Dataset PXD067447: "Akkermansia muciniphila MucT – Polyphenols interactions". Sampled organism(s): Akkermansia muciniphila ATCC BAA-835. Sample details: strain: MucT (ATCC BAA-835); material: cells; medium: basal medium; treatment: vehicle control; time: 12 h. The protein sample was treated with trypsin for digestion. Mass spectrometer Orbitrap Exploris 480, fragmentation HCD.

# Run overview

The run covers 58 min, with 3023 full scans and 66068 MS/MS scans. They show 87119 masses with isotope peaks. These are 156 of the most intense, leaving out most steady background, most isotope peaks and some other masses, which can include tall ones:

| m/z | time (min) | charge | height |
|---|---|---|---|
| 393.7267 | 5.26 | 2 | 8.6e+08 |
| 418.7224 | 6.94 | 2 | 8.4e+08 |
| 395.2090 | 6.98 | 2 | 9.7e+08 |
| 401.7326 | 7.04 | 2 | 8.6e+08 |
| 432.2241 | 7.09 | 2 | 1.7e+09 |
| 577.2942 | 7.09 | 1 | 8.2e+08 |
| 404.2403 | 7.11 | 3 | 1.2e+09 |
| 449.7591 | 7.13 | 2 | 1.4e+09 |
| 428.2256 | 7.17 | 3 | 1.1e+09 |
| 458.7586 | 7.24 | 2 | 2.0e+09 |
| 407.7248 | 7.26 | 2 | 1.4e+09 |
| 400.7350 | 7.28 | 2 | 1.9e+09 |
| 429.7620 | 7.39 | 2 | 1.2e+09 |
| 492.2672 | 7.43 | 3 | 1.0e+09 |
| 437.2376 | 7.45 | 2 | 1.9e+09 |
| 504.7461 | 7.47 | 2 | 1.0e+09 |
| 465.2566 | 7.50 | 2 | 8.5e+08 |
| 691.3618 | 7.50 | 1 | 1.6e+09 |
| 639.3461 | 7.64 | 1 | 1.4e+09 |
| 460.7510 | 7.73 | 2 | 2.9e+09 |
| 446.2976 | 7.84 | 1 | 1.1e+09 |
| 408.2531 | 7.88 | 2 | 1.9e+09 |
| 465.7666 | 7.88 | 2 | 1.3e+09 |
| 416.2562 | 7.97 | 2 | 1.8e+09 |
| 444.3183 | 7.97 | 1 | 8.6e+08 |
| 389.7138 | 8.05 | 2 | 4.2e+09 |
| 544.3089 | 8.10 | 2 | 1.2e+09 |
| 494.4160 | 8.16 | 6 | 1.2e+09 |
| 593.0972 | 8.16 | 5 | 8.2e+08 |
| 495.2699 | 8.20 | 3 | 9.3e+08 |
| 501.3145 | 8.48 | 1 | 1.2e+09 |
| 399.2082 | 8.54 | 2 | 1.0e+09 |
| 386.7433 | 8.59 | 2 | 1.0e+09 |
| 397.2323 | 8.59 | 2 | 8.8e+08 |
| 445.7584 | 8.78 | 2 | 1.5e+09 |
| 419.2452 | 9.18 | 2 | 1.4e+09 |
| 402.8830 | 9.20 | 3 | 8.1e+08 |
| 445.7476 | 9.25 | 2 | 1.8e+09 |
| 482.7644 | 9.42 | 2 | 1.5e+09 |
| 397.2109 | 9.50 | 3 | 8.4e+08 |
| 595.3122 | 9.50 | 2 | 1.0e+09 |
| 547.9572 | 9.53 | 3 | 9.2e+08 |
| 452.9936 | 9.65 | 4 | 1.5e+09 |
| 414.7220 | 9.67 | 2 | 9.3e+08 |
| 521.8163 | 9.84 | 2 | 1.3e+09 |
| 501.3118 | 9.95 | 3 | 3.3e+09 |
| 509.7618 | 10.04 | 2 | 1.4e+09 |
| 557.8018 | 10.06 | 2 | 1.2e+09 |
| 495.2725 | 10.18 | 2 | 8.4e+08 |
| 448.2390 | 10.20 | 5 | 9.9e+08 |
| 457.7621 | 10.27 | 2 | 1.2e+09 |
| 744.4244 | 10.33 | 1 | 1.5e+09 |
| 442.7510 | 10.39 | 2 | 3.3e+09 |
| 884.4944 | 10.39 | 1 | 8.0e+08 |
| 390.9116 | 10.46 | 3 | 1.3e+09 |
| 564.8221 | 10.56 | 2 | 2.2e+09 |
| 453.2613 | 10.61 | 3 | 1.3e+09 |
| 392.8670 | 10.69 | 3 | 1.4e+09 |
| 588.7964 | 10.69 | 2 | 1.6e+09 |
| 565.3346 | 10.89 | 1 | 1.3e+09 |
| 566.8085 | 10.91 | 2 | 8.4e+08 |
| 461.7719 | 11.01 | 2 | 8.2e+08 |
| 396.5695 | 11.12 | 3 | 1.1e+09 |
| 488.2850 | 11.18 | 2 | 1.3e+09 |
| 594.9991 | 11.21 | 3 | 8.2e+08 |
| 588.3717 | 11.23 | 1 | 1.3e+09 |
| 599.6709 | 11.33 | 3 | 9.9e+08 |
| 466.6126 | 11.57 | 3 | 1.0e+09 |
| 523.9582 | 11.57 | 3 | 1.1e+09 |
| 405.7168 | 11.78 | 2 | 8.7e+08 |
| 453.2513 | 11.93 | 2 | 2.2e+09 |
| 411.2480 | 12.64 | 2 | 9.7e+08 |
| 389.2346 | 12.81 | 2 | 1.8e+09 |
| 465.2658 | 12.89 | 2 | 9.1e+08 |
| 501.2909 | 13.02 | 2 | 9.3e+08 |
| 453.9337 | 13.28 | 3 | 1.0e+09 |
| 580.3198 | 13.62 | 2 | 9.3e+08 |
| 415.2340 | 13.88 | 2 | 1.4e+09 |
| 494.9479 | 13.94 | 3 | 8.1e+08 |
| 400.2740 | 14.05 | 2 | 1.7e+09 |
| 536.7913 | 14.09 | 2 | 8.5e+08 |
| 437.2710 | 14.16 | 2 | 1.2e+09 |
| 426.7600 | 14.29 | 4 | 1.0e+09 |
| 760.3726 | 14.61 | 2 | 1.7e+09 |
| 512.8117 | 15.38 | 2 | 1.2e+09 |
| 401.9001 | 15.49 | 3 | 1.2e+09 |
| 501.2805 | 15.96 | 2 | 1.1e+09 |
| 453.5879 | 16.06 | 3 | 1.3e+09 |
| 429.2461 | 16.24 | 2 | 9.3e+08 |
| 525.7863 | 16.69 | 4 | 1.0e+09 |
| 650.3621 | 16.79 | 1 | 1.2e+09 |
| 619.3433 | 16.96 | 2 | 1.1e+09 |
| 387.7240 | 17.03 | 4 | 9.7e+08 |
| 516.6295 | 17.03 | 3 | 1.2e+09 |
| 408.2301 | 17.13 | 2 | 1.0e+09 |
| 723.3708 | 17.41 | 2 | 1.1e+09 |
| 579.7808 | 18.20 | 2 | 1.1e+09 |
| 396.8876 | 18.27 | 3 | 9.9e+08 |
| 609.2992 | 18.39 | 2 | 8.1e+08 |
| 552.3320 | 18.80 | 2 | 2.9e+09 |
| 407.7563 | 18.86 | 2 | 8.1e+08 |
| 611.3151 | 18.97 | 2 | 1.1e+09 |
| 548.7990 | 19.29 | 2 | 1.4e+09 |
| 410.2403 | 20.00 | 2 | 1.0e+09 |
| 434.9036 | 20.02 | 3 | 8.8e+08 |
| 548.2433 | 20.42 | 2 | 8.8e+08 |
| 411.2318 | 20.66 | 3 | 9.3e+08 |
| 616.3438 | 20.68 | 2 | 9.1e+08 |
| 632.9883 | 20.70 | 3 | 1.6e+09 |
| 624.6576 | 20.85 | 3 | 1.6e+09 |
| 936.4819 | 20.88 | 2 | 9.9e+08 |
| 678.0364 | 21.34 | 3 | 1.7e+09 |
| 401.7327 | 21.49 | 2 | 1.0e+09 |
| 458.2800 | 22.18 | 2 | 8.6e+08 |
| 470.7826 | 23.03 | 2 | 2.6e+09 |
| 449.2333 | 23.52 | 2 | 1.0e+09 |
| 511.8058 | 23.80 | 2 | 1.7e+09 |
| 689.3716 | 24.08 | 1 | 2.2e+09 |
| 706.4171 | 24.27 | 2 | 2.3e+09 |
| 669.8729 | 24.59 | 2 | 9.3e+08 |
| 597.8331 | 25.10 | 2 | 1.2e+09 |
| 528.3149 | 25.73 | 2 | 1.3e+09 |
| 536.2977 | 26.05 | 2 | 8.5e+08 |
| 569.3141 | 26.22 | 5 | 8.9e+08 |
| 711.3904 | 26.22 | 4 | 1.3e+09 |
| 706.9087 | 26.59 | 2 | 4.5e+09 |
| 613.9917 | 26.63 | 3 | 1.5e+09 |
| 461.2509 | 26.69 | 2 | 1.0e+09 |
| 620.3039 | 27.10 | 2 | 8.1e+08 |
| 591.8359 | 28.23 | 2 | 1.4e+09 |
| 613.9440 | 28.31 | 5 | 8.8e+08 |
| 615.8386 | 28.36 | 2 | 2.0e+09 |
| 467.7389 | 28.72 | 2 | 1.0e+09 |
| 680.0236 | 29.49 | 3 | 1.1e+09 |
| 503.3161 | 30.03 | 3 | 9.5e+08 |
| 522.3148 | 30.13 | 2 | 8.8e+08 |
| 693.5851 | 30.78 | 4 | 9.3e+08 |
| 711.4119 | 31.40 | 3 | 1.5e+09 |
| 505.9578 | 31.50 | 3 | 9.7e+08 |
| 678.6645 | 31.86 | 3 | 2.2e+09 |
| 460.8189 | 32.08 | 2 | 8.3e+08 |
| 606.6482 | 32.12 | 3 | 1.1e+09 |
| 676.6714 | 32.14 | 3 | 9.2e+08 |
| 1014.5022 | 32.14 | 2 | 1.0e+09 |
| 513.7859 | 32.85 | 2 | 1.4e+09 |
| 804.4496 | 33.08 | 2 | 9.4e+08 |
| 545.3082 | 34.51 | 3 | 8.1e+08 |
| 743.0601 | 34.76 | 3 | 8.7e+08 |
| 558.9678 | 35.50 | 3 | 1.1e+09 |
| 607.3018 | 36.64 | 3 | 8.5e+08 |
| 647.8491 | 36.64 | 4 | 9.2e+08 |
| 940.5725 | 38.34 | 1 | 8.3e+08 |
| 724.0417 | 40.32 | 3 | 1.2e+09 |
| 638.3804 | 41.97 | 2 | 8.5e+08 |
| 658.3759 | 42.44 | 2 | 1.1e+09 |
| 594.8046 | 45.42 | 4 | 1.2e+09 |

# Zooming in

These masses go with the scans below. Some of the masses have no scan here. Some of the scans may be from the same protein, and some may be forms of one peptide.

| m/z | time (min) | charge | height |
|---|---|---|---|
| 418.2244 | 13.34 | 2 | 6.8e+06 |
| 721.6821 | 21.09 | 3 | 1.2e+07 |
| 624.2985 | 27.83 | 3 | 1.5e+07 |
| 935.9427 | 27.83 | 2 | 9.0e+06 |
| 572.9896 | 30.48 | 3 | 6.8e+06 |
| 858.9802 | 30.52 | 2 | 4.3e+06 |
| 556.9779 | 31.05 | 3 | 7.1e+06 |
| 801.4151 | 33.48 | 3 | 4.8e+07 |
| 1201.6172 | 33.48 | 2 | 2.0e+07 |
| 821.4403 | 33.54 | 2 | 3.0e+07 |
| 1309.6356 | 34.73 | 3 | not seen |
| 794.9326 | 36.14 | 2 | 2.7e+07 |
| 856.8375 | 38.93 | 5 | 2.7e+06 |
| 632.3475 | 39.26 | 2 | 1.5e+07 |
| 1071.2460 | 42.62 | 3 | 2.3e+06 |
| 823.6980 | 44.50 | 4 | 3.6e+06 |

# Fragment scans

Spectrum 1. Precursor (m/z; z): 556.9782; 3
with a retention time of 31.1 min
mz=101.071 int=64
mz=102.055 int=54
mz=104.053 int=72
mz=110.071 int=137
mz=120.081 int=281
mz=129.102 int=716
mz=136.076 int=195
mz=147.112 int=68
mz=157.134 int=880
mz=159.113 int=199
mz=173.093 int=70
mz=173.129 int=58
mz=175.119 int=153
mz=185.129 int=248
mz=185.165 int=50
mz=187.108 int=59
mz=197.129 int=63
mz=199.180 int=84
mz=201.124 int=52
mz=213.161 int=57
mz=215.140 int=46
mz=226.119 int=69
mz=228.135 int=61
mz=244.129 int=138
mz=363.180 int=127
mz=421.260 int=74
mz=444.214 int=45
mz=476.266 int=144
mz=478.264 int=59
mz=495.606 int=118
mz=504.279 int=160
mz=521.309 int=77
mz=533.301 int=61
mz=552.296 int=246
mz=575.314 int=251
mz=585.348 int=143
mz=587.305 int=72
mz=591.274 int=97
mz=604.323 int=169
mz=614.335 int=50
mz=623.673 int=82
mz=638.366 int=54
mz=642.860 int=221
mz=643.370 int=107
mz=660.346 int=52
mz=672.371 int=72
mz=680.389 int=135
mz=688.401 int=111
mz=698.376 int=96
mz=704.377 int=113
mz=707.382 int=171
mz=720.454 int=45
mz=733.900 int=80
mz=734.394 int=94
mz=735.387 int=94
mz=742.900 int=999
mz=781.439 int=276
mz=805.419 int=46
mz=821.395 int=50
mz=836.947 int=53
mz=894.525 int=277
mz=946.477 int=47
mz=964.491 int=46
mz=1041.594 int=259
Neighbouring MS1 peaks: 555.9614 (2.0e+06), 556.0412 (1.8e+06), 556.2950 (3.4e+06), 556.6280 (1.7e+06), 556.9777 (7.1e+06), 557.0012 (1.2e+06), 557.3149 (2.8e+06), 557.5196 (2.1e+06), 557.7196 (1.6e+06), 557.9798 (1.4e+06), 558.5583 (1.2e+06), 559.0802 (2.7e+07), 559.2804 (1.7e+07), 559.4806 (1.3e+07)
Annotation: 175.119 [y1]; 421.260 [y3]; 552.296 [y4]; 680.389 [y5]; 781.439 [y6]; 894.525 [y7]; 1041.594 [y8]; 585.348 [y9++]; 642.860 [y10++]; 707.382 [y11++]; 742.900 [y12++]; 495.606 [y12+++]; 533.301 [y13+++]; 185.129 [b2]; 698.376 [y11-H2O++]; 733.900 [y12-H2O++]; 734.394 [y12-NH3++]; 157.134 [a2]; 197.129 [int. LT-H2O]; 215.140 [int. LT]; 244.129 [int. DK]; 504.279 [int. DKFL]; 102.055 [E immonium]; 104.053 [M immonium]; 120.081 [F immonium]
Matches:
1) AIAEDKFLTKMVFR | very high
Source protein: ATP-grasp domain-containing protein (Amuc_0730, B2UQ32)

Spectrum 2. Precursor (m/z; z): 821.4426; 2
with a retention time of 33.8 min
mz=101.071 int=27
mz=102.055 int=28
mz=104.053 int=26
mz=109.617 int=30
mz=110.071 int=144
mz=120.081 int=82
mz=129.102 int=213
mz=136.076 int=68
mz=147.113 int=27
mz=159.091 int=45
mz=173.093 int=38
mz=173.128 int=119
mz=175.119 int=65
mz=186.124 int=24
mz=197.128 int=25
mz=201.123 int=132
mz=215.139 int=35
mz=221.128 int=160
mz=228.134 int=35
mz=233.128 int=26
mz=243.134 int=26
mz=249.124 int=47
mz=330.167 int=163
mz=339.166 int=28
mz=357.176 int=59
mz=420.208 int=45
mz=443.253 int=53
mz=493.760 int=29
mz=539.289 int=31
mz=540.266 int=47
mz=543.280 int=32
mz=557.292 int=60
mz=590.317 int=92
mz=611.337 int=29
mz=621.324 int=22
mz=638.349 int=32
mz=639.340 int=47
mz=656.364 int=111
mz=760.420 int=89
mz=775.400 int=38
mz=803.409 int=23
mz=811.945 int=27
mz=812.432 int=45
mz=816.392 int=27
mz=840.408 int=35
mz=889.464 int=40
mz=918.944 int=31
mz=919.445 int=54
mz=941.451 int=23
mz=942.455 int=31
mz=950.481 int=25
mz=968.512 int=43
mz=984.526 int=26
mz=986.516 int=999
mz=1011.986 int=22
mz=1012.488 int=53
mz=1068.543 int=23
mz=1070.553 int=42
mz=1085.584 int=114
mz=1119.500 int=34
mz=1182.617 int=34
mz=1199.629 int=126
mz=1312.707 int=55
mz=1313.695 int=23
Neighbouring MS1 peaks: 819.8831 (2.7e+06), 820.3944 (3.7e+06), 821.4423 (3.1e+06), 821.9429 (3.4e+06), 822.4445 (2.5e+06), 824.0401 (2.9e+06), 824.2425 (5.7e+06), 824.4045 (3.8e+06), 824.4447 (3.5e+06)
Annotation: 147.113 [y1]; 420.208 [y4]; 590.317 [y6]; 760.420 [y8]; 889.464 [y9]; 986.516 [y10]; 493.760 [y10++]; 1085.584 [y11]; 1199.629 [y12]; 1312.707 [y13]; 201.123 [b2]; 330.167 [b3]; 443.253 [b4]; 557.292 [b5]; 656.364 [b6]; 129.102 [y1-H2O]; 968.512 [y10-H2O]; 540.266 [b5-NH3]; 638.349 [b6-H2O]; 639.340 [b6-NH3]; 173.128 [a2]; 812.432 [prec-H2O++]; 197.128 [int. VP]; 215.139 [int. LE-CO]; 228.134 [int. LN]; 243.134 [int. LE]; 339.166 [int. ELN-H2O]; 357.176 [int. ELN]; 102.055 [E immonium]
Matches:
1) SLELNVPEGIGLSGEK | very high
Source protein: ATP-grasp domain-containing protein (Amuc_0730, B2UQ32)

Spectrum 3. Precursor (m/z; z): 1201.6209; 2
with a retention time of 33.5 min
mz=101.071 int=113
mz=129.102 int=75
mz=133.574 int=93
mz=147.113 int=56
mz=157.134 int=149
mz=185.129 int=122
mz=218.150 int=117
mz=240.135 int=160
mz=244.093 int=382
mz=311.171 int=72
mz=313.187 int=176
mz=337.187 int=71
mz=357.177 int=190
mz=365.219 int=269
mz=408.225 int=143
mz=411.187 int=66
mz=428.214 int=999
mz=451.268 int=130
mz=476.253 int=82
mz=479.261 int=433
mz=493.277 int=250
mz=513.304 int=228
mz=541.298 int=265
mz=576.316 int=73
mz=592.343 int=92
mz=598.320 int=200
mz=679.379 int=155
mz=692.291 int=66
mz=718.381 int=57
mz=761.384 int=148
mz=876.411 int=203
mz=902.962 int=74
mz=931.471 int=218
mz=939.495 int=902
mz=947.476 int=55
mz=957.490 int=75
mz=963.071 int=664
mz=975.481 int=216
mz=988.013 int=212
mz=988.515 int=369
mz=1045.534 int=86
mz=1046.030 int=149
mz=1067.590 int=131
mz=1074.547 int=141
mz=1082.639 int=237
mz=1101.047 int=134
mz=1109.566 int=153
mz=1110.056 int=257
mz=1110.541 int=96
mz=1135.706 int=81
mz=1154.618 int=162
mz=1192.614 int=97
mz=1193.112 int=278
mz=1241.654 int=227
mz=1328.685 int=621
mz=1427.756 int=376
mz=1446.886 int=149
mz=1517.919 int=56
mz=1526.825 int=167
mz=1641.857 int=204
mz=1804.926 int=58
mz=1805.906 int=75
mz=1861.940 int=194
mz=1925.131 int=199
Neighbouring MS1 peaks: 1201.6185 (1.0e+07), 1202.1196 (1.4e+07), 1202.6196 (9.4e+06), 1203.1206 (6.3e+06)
Annotation: 147.113 [y1]; 218.150 [y2]; 365.219 [y3]; 493.277 [y4]; 592.343 [y5]; 679.379 [y6]; 939.495 [y8]; 1067.590 [y9]; 1154.618 [y10]; 1241.654 [y11]; 1328.685 [y12]; 1427.756 [y13]; 1526.825 [y14]; 1641.857 [y15]; 1804.926 [y16]; 902.962 [y16++]; 1861.940 [y17]; 931.471 [y17++]; 988.013 [y18++]; 1045.534 [y19++]; 1109.566 [y20++]; 185.129 [b2]; 313.187 [b3]; 428.214 [b4]; 541.298 [b5]; 598.320 [b6]; 761.384 [b7]; 876.411 [b8]; 975.481 [b9]; 1074.547 [b10]; 129.102 [y1-H2O]; 476.253 [y4-NH3]; 1101.047 [y20-NH3++]; 411.187 [b4-NH3]; 157.134 [a2]; 513.304 [a5]; 1192.614 [prec-H2O++]; 1193.112 [prec-NH3++]; 244.093 [int. QD]; 357.177 [int. IQD]; 101.071 [Q immonium]; 988.515 [y18++ 13C]; 1046.030 [y19++ 13C]
Matches:
1) AIQDIGYDVVSSSKPYSVQFAK | very high
Source protein: ATP-grasp domain-containing protein (Amuc_0730, B2UQ32)

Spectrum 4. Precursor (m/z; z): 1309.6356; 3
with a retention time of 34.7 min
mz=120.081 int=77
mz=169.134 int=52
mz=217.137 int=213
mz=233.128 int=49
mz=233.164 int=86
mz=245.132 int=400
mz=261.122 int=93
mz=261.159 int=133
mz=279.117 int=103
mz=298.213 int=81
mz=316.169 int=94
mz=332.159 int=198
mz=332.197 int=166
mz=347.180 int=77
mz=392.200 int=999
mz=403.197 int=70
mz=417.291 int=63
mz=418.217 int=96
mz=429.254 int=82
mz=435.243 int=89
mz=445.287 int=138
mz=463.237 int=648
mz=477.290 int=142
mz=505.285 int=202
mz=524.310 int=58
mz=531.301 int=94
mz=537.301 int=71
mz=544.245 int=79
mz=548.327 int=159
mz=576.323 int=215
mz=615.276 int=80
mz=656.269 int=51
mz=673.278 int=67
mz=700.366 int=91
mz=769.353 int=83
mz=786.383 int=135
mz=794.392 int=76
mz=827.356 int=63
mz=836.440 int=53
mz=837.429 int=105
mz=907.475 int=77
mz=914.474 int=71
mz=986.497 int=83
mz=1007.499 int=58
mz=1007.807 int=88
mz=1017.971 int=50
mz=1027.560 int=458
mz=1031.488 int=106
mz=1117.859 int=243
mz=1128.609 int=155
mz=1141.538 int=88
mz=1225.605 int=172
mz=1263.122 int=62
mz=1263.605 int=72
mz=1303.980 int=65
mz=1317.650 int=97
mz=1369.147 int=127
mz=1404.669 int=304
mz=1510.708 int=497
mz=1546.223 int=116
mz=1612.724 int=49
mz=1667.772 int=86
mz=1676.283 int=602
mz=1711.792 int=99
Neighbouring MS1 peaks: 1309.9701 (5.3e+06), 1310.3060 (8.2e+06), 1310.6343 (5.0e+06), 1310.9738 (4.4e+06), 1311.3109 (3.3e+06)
Annotation: 537.301 [y4]; 700.366 [y5]; 837.429 [y6]; 1225.605 [y9]; 1017.971 [y17++]; 1263.122 [y21++]; 1369.147 [y23++]; 1404.669 [y24++]; 1510.708 [y26++]; 1546.223 [y27++]; 1676.283 [y29++]; 1711.792 [y30++]; 245.132 [b2]; 392.200 [b3]; 505.285 [b4]; 576.323 [b5]; 836.440 [b7]; 907.475 [b8]; 1667.772 [y29-NH3++]; 986.497 [b9-H2O]; 217.137 [a2]; 477.290 [a4]; 548.327 [a5]; 1303.980 [prec-NH3+++]; 233.128 [int. PY-CO]; 233.164 [int. FL-CO]; 261.122 [int. PY]; 261.159 [int. FL]; 279.117 [int. MF]; 332.159 [int. APY]; 332.197 [int. FLA]; 403.197 [int. APYA]; 463.237 [int. MFLA]; 615.276 [int. PYAPDA]; 120.081 [F immonium]
Matches:
1) IMFLAPYAPDAPDFSKKPYTGNGGYPQYHYNIYK | high
Source protein: ATP-grasp domain-containing protein (Amuc_0730, B2UQ32)

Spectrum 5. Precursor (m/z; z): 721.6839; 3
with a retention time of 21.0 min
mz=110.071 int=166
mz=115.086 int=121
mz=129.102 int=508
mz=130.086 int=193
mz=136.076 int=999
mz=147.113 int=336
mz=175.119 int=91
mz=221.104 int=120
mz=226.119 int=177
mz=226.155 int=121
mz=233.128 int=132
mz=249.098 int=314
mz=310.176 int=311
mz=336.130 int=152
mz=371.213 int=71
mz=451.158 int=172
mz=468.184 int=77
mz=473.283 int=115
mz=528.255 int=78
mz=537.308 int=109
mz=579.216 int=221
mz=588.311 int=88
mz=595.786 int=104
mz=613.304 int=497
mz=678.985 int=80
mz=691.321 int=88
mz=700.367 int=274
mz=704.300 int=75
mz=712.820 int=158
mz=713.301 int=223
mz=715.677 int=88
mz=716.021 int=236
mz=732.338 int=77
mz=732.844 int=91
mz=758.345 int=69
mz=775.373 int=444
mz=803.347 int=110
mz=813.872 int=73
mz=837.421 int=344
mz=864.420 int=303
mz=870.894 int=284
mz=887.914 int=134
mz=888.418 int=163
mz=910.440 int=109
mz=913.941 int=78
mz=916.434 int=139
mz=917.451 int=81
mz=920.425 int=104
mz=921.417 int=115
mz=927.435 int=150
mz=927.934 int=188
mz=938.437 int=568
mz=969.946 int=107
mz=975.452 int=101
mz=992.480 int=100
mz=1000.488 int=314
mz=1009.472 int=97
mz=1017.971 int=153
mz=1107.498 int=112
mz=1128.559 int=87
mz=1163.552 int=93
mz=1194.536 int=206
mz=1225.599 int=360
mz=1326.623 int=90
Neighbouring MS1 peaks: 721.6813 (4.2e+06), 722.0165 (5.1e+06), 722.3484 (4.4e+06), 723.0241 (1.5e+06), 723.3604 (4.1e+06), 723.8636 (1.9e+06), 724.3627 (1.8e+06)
Against scan 4, the neutral mass is about 1763.86 Da lighter. The peaks in common include scan 4's y4, y5, y6, y9 and y17++.
Annotation: 147.113 [y1]; 310.176 [y2]; 537.308 [y4]; 700.367 [y5]; 837.421 [y6]; 1000.488 [y7]; 1225.599 [y9]; 613.304 [y9++]; 887.914 [y15++]; 1017.971 [y17++]; 678.985 [y17+++]; 226.155 [b2]; 775.373 [b8]; 938.437 [b9]; 1163.552 [b11]; 1326.623 [b12]; 732.338 [b13++]; 813.872 [b14++]; 870.894 [b15++]; 927.435 [b16++]; 129.102 [y1-H2O]; 130.086 [y1-NH3]; 758.345 [b8-NH3]; 920.425 [b9-H2O]; 921.417 [b9-NH3]; 910.440 [a9]; 715.677 [prec-H2O+++]; 226.119 [int. PQ]; 528.255 [int. HYNI]; 803.347 [int. PQYHYN]; 110.071 [H immonium]; 136.076 [Y immonium]; 732.844 [b13++ 13C]; 888.418 [y15++ 13C]; 927.934 [b16++ 13C]
Matches:
1) KPYTGNGGYPQYHYNIYK | very high
Source protein: ATP-grasp domain-containing protein (Amuc_0730, B2UQ32)

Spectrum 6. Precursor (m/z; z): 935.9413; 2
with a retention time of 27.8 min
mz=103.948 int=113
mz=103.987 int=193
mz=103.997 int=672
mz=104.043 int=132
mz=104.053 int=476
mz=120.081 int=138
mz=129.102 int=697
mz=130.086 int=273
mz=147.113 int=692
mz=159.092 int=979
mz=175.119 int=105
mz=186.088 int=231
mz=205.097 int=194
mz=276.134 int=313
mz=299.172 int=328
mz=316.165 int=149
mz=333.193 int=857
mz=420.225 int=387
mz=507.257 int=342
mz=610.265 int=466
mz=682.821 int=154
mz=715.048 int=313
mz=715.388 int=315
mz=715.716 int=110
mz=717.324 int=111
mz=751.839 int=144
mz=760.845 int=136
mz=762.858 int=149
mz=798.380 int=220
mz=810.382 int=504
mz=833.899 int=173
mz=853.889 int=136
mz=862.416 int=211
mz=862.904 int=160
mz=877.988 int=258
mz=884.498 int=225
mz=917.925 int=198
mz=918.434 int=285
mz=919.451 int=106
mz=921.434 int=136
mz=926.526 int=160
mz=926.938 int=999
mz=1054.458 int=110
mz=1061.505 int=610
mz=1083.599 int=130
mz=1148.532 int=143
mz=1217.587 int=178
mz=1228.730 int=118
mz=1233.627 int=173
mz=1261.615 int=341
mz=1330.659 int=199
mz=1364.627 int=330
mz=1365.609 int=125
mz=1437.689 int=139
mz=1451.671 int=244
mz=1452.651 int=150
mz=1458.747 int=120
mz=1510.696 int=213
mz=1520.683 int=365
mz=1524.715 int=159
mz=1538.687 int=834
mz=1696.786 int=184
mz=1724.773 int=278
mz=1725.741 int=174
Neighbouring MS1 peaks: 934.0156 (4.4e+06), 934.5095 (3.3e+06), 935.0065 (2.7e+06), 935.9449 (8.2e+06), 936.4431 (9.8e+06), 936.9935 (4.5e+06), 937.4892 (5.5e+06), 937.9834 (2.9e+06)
Annotation: 147.113 [y1]; 333.193 [y2]; 420.225 [y3]; 507.257 [y4]; 610.265 [y5]; 810.382 [y7]; 1054.458 [y9]; 1437.689 [y13]; 1524.715 [y14]; 762.858 [y14++]; 798.380 [y15++]; 833.899 [y16++]; 862.416 [y17++]; 205.097 [b2]; 276.134 [b3]; 1061.505 [b11]; 1148.532 [b12]; 1261.615 [b13]; 1364.627 [b14]; 682.821 [b14++]; 1451.671 [b15]; 1538.687 [b16]; 1724.773 [b17]; 129.102 [y1-H2O]; 130.086 [y1-NH3]; 316.165 [y2-NH3]; 717.324 [b15-H2O++]; 1520.683 [b16-H2O]; 760.845 [b16-H2O++]; 853.889 [b17-H2O++]; 1233.627 [a13]; 1510.696 [a16]; 1696.786 [a17]; 926.938 [prec-H2O++]; 120.081 [F immonium]; 159.092 [W immonium]
Matches:
1) FGAASGGIREDSICSSWK | very high
Source protein: ATP-grasp domain-containing protein (Amuc_0730, B2UQ32)

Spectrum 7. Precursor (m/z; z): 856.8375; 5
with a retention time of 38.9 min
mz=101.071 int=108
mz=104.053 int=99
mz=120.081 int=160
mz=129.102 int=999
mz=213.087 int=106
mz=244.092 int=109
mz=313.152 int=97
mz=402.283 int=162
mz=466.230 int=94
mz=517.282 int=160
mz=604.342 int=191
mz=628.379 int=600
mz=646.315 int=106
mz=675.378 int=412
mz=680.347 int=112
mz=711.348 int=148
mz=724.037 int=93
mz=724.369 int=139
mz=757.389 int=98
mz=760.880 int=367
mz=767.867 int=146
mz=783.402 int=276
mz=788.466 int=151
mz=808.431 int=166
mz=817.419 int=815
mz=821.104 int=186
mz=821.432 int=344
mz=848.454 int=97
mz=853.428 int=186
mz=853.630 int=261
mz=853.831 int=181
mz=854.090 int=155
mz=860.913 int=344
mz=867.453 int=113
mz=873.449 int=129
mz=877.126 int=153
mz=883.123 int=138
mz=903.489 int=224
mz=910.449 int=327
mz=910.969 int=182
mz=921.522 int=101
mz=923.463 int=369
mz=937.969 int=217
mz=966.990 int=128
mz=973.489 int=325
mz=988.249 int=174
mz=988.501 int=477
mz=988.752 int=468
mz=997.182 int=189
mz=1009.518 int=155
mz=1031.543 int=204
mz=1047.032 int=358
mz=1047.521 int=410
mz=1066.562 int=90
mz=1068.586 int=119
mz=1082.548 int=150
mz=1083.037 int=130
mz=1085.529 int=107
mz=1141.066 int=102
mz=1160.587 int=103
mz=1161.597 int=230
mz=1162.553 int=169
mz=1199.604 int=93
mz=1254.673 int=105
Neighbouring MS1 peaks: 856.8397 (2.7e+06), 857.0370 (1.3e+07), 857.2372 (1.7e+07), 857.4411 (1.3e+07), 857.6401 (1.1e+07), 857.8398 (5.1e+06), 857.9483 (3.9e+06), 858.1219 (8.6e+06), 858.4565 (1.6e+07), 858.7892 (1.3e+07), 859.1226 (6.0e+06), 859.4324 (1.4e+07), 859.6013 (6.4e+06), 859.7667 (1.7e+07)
Annotation: 402.283 [y3]; 604.342 [y5]; 675.378 [y6]; 788.466 [y7]; 903.489 [y8]; 1031.543 [y9]; 1160.587 [y10]; 646.315 [y11++]; 767.867 [y13++]; 860.913 [y15++]; 910.449 [y16++]; 966.990 [y17++]; 1141.066 [y20++]; 1161.597 [y30+++]; 783.402 [b21+++]; 821.104 [b22+++]; 883.123 [b24+++]; 997.182 [b27+++]; 129.102 [y1-H2O]; 313.152 [b3-H2O]; 853.428 [prec-NH3^5]; 101.071 [Q immonium]; 104.053 [M immonium]; 821.432 [b22+++ 13C]; 853.630 [prec-NH3^5 13C]; 853.831 [prec-NH3^5 13C2]
Matches:
1) SDKPGSIITEDLKLHDHLGYQLVSVQDMEQDIASDVRK | high
Source protein: ATP-grasp domain-containing protein (Amuc_0730, B2UQ32)

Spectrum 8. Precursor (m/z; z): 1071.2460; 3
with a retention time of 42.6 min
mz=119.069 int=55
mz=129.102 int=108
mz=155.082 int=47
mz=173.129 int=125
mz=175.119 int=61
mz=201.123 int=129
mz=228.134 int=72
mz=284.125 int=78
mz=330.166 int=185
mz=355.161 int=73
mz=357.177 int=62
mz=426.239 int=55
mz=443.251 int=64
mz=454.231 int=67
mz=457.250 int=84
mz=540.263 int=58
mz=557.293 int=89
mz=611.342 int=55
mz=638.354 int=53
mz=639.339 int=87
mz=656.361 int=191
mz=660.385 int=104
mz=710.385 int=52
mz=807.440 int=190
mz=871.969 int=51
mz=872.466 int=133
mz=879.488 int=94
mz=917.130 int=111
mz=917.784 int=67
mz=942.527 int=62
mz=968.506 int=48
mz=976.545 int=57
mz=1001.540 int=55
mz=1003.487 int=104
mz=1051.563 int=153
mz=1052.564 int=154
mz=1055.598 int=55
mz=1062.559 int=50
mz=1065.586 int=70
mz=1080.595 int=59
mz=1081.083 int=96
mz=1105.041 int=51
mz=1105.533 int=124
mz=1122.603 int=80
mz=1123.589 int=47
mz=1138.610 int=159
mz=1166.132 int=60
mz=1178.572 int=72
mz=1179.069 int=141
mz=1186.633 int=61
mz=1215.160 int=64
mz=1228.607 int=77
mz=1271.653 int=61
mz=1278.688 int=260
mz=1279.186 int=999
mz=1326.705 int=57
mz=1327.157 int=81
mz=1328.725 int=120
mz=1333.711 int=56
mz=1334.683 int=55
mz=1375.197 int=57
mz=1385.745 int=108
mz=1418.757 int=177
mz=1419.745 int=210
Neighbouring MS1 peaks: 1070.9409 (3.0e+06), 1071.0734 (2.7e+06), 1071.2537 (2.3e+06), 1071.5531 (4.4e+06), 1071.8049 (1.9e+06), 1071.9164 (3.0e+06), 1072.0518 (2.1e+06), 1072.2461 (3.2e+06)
Against scan 2, this peptide measures about 1569.85 Da heavier. Recurring here: scan 2's b2, b3, b4, b5 and b6. Shifted by that mass, divided by the ion's charge: that scan's y10++ to 1278.688 (y25++ here).
Annotation: 710.385 [y6]; 807.440 [y7]; 1051.563 [y9]; 1122.603 [y10]; 1418.757 [y13]; 1278.688 [y25++]; 201.123 [b2]; 330.166 [b3]; 443.251 [b4]; 557.293 [b5]; 656.361 [b6]; 1052.564 [b10]; 1081.083 [b22++]; 129.102 [y1-H2O]; 540.263 [b5-NH3]; 638.354 [b6-H2O]; 639.339 [b6-NH3]; 1271.653 [b26-NH3++]; 173.129 [a2]; 228.134 [int. GIG]; 284.125 [int. PEG]; 357.177 [int. ELN]; 454.231 [int. PEGIG]
Matches:
1) SLELNVPEGIGLSGEKGIPAQAPFPGPYFVK | high
Source protein: ATP-grasp domain-containing protein (Amuc_0730, B2UQ32)

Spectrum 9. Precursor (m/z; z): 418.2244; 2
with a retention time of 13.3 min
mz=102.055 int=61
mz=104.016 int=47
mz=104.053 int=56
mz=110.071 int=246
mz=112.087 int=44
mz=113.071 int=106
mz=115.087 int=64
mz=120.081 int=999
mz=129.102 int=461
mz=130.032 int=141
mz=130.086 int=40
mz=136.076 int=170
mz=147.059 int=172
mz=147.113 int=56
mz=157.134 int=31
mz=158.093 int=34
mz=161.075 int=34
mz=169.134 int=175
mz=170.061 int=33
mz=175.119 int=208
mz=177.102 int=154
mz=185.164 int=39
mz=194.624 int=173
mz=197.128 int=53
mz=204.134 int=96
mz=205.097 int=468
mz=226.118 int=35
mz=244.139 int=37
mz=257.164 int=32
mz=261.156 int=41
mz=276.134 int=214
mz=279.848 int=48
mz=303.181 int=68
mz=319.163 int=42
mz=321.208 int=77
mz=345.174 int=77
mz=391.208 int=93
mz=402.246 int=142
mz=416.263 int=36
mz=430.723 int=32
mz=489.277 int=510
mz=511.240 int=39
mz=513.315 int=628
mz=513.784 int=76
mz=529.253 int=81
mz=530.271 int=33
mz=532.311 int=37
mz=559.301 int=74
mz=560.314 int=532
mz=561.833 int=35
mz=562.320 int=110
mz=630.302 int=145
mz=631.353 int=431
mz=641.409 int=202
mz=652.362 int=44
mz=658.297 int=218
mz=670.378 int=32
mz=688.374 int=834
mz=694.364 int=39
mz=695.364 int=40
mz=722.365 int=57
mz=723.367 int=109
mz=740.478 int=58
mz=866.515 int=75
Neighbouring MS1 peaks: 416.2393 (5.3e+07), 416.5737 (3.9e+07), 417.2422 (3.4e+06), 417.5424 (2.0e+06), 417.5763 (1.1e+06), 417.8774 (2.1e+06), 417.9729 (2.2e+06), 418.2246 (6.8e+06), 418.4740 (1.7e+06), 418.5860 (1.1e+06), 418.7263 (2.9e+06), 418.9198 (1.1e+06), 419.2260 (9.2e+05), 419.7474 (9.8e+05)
Compared with scan 6, this peptide measures about 1035.43 Da lighter. The peaks in common include that scan's b2 and b3. Moved by the same mass: that scan's y13 to 402.246 (y4 here), y14 to 489.277 (y5 here).
Annotation: 175.119 [y1]; 402.246 [y4]; 489.277 [y5]; 560.314 [y6]; 631.353 [y7]; 688.374 [y8]; 205.097 [b2]; 276.134 [b3]; 158.093 [y1-NH3]; 177.102 [a2]; 112.087 [R-NH3 immonium]; 120.081 [F immonium]
Matches:
1) FGAASGGIR | very high
Source protein: ATP-grasp domain-containing protein (Amuc_0730, B2UQ32)
Apparently also in the isolation window: SRFPAYHMNK/3 at m/z 417.54, with 147.113 [y1]; 244.139 [b2]; 261.156 [y2]; 391.208 [b3]; 529.253 [y4]; 559.301 [b5]; 722.365 [b6]

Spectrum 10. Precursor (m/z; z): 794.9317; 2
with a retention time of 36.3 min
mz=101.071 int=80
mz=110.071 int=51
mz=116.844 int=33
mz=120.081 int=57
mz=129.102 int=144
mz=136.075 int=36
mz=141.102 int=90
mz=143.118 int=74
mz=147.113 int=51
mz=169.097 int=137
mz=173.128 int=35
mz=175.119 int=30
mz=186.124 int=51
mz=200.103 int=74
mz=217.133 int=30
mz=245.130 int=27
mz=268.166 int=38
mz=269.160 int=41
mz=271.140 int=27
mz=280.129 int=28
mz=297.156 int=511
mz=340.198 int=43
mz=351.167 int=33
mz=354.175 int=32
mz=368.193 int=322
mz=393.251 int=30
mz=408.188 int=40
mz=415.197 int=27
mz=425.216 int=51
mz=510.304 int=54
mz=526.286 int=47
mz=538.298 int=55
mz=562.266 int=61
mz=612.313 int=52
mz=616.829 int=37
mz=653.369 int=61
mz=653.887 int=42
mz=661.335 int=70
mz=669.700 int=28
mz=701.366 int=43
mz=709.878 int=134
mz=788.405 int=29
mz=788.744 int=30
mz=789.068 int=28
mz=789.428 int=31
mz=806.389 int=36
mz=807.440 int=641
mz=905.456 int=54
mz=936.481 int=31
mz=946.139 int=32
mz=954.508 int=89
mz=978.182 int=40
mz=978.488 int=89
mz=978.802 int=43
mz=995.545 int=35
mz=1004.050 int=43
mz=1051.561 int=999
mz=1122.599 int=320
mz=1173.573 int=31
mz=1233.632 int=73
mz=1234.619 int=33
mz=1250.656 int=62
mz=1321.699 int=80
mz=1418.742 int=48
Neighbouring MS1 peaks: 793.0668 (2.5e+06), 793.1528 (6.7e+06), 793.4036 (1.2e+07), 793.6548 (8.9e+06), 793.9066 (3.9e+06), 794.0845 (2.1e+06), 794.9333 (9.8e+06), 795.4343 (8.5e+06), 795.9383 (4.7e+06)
Against scan 8, the neutral mass is about 1622.87 Da lighter. The peaks in common include that scan's y7, y9, y10 and y13.
Annotation: 147.113 [y1]; 393.251 [y3]; 653.369 [y5]; 807.440 [y7]; 954.508 [y8]; 1051.561 [y9]; 526.286 [y9++]; 1122.599 [y10]; 1250.656 [y11]; 1321.699 [y12]; 1418.742 [y13]; 709.878 [y13++]; 268.166 [b3]; 538.298 [b6]; 129.102 [y1-H2O]; 1233.632 [y11-NH3]; 701.366 [y13-NH3++]; 143.118 [a2]; 510.304 [a6]; 141.102 [int. PA-CO]; 169.097 [int. PA]; 200.103 [int. AQ]; 217.133 [int. PF-CO]; 245.130 [int. PF]; 271.140 [int. AQA]; 297.156 [int. PAQ]; 368.193 [int. PAQA]; 415.197 [int. PGPY]; 562.266 [int. PGPYF]; 612.313 [int. PAQAPF]; 661.335 [int. PGPYFV]; 101.071 [Q immonium]; 120.081 [F immonium]; 136.075 [Y immonium]
Matches:
1) GIPAQAPFPGPYFVK | very high
Source protein: ATP-grasp domain-containing protein (Amuc_0730, B2UQ32)

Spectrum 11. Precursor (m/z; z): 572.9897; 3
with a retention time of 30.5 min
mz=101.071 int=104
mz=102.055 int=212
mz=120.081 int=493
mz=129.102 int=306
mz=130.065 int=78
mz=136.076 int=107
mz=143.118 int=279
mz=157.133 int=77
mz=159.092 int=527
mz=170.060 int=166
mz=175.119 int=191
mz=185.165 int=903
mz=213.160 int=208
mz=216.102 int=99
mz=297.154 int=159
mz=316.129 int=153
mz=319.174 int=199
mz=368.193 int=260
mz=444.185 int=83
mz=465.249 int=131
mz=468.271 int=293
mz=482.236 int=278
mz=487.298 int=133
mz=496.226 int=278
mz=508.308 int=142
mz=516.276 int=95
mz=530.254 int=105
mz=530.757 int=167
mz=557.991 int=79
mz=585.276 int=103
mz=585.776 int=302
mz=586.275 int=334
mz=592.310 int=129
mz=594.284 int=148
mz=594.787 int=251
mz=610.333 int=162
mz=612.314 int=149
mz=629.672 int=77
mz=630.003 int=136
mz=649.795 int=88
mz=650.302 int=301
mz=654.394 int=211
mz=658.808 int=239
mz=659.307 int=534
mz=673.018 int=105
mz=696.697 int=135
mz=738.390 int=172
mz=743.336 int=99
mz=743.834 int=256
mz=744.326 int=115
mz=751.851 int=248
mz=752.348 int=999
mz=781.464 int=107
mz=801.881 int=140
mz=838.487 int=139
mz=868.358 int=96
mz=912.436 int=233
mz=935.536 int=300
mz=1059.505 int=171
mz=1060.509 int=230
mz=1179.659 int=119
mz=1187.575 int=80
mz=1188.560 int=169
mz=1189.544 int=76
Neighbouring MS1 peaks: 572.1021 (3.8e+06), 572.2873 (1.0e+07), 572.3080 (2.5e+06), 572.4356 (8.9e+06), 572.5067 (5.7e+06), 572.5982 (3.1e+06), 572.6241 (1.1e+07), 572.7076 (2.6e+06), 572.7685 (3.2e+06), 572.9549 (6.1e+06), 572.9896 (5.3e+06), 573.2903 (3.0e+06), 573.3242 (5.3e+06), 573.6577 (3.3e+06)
Relative to scan 10, the neutral mass is about 128.10 Da heavier. Shifted by that mass: scan 10's y5 to 781.464 (y6 here), y7 to 935.536 (y8 here), y9 to 1179.659 (y10 here).
Annotation: 781.464 [y6]; 838.487 [y7]; 935.536 [y8]; 468.271 [y8++]; 1179.659 [y10]; 129.102 [y1-H2O]; 143.118 [a2]; 101.071 [Q immonium]; 120.081 [F immonium]; 136.076 [Y immonium]
Matches:
1) GIPAQAPFPGPYFVKK | high
Source protein: ATP-grasp domain-containing protein (Amuc_0730, B2UQ32)

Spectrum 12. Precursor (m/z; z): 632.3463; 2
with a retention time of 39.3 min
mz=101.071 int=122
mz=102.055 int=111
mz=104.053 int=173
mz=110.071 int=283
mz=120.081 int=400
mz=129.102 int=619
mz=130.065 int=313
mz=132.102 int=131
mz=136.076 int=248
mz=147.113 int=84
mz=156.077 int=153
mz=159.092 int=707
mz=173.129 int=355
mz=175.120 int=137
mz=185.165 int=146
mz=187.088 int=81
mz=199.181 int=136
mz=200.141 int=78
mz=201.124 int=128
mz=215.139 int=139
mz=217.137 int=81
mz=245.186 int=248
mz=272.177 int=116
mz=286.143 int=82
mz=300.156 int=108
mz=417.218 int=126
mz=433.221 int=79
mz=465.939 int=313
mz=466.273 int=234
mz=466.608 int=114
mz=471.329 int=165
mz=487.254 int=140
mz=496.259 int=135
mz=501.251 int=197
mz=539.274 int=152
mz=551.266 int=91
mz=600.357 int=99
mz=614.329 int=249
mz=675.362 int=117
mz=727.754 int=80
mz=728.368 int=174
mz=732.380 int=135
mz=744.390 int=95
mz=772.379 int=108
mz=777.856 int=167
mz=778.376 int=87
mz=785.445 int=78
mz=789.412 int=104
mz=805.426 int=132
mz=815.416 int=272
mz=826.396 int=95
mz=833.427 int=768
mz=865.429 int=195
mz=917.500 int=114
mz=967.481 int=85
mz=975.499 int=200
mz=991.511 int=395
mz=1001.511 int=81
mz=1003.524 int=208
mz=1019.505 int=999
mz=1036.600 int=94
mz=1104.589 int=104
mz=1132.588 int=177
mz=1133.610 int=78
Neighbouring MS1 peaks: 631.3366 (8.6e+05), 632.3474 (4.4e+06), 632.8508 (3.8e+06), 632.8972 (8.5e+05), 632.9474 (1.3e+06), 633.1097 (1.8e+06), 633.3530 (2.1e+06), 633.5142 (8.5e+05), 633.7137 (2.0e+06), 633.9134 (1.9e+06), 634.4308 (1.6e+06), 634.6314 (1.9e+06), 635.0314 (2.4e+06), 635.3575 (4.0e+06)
Annotation: 132.102 [y1]; 245.186 [y2]; 675.362 [b5]; 732.380 [b6]; 833.427 [b7]; 417.218 [b7++]; 1019.505 [b8]; 1132.588 [b9]; 815.416 [b7-H2O]; 501.251 [b8-H2O++]; 200.141 [a2]; 805.426 [a7]; 991.511 [a8]; 1104.589 [a9]; 101.071 [Q immonium]; 136.076 [Y immonium]; 159.092 [W immonium]
Matches:
1) NLRQYGTWLI | very high
Source protein: ATP-grasp domain-containing protein (Amuc_0730, B2UQ32)

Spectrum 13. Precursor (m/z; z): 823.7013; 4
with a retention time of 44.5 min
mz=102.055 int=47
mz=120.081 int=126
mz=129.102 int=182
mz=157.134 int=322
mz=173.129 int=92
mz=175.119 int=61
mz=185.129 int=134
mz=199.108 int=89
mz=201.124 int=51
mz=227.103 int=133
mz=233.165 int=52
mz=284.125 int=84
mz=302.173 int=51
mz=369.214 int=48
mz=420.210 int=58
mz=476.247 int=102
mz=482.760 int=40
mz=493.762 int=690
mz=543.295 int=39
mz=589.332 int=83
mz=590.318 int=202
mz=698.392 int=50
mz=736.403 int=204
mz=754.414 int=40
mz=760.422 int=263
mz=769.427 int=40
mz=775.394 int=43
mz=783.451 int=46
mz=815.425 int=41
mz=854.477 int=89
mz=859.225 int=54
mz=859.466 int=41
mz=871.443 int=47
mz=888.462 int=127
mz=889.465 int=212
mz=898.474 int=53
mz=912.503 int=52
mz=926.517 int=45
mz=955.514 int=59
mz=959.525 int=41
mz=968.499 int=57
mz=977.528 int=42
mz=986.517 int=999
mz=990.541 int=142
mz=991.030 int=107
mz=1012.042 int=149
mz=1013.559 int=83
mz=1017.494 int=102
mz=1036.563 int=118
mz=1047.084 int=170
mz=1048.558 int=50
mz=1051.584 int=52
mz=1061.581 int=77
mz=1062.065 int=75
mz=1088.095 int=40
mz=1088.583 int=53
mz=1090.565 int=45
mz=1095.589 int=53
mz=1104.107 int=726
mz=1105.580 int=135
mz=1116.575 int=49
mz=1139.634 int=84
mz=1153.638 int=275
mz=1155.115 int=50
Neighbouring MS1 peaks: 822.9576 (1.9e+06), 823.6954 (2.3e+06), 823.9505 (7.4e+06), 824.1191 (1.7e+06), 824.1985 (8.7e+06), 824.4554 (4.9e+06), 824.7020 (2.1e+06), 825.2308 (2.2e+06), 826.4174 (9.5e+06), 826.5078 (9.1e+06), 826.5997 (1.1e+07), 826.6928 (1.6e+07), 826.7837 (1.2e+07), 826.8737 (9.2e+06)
Compared with scan 2, this peptide measures about 1649.91 Da heavier. Shared peaks include scan 2's y4, y6, y8, y9, y10 and y10++.
Annotation: 420.210 [y4]; 590.318 [y6]; 760.422 [y8]; 889.465 [y9]; 986.517 [y10]; 493.762 [y10++]; 543.295 [y11++]; 1088.095 [y20++]; 1036.563 [y28+++]; 185.129 [b2]; 775.394 [b7]; 990.541 [b17++]; 1047.084 [b18++]; 698.392 [b18+++]; 1104.107 [b19++]; 736.403 [b19+++]; 1153.638 [b20++]; 769.427 [b20+++]; 129.102 [y1-H2O]; 968.499 [y10-H2O]; 1013.559 [y19-H2O++]; 1095.589 [b19-NH3++]; 157.134 [a2]; 173.129 [int. SL-CO]; 199.108 [int. PE-CO]; 201.124 [int. SL]; 227.103 [int. PE]; 284.125 [int. PEG]; 102.055 [E immonium]; 120.081 [F immonium]
Matches:
1) AIAEDKFLTKMVFRSLELNVPEGIGLSGEK | high
Source protein: ATP-grasp domain-containing protein (Amuc_0730, B2UQ32)

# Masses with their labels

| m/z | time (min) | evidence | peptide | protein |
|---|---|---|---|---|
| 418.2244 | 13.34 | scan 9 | FGAASGGIR | ATP-grasp domain-containing protein (B2UQ32) |
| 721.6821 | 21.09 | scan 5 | KPYTGNGGYPQYHYNIYK | ATP-grasp domain-containing protein (B2UQ32) |
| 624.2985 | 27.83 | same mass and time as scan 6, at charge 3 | FGAASGGIREDSICSSWK | ATP-grasp domain-containing protein (B2UQ32) |
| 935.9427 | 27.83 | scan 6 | FGAASGGIREDSICSSWK | ATP-grasp domain-containing protein (B2UQ32) |
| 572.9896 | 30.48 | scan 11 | GIPAQAPFPGPYFVKK | ATP-grasp domain-containing protein (B2UQ32) |
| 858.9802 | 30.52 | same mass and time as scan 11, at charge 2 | GIPAQAPFPGPYFVKK | ATP-grasp domain-containing protein (B2UQ32) |
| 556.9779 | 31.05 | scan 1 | AIAEDKFLTKMVFR | ATP-grasp domain-containing protein (B2UQ32) |
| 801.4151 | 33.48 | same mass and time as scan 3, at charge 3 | AIQDIGYDVVSSSKPYSVQFAK | ATP-grasp domain-containing protein (B2UQ32) |
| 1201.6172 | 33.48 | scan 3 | AIQDIGYDVVSSSKPYSVQFAK | ATP-grasp domain-containing protein (B2UQ32) |
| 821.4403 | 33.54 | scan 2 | SLELNVPEGIGLSGEK | ATP-grasp domain-containing protein (B2UQ32) |
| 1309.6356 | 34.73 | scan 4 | IMFLAPYAPDAPDFSKKPYTGNGGYPQYHYNIYK | ATP-grasp domain-containing protein (B2UQ32) |
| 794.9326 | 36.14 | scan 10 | GIPAQAPFPGPYFVK | ATP-grasp domain-containing protein (B2UQ32) |
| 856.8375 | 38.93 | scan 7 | SDKPGSIITEDLKLHDHLGYQLVSVQDMEQDIASDVRK | ATP-grasp domain-containing protein (B2UQ32) |
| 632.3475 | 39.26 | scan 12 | NLRQYGTWLI | ATP-grasp domain-containing protein (B2UQ32) |
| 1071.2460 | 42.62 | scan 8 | SLELNVPEGIGLSGEKGIPAQAPFPGPYFVK | ATP-grasp domain-containing protein (B2UQ32) |
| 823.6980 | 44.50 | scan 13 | AIAEDKFLTKMVFRSLELNVPEGIGLSGEK | ATP-grasp domain-containing protein (B2UQ32) |

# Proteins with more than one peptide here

- Scans 1, 2, 3, 4, 5, 6, 7, 8, 9, 10, 11, 12 and 13: 13 peptides of ATP-grasp domain-containing protein (Amuc_0730, B2UQ32). These scans cover residues 18-73, 115-160, 162-179, 226-263 and 332-341 of its 341 residues.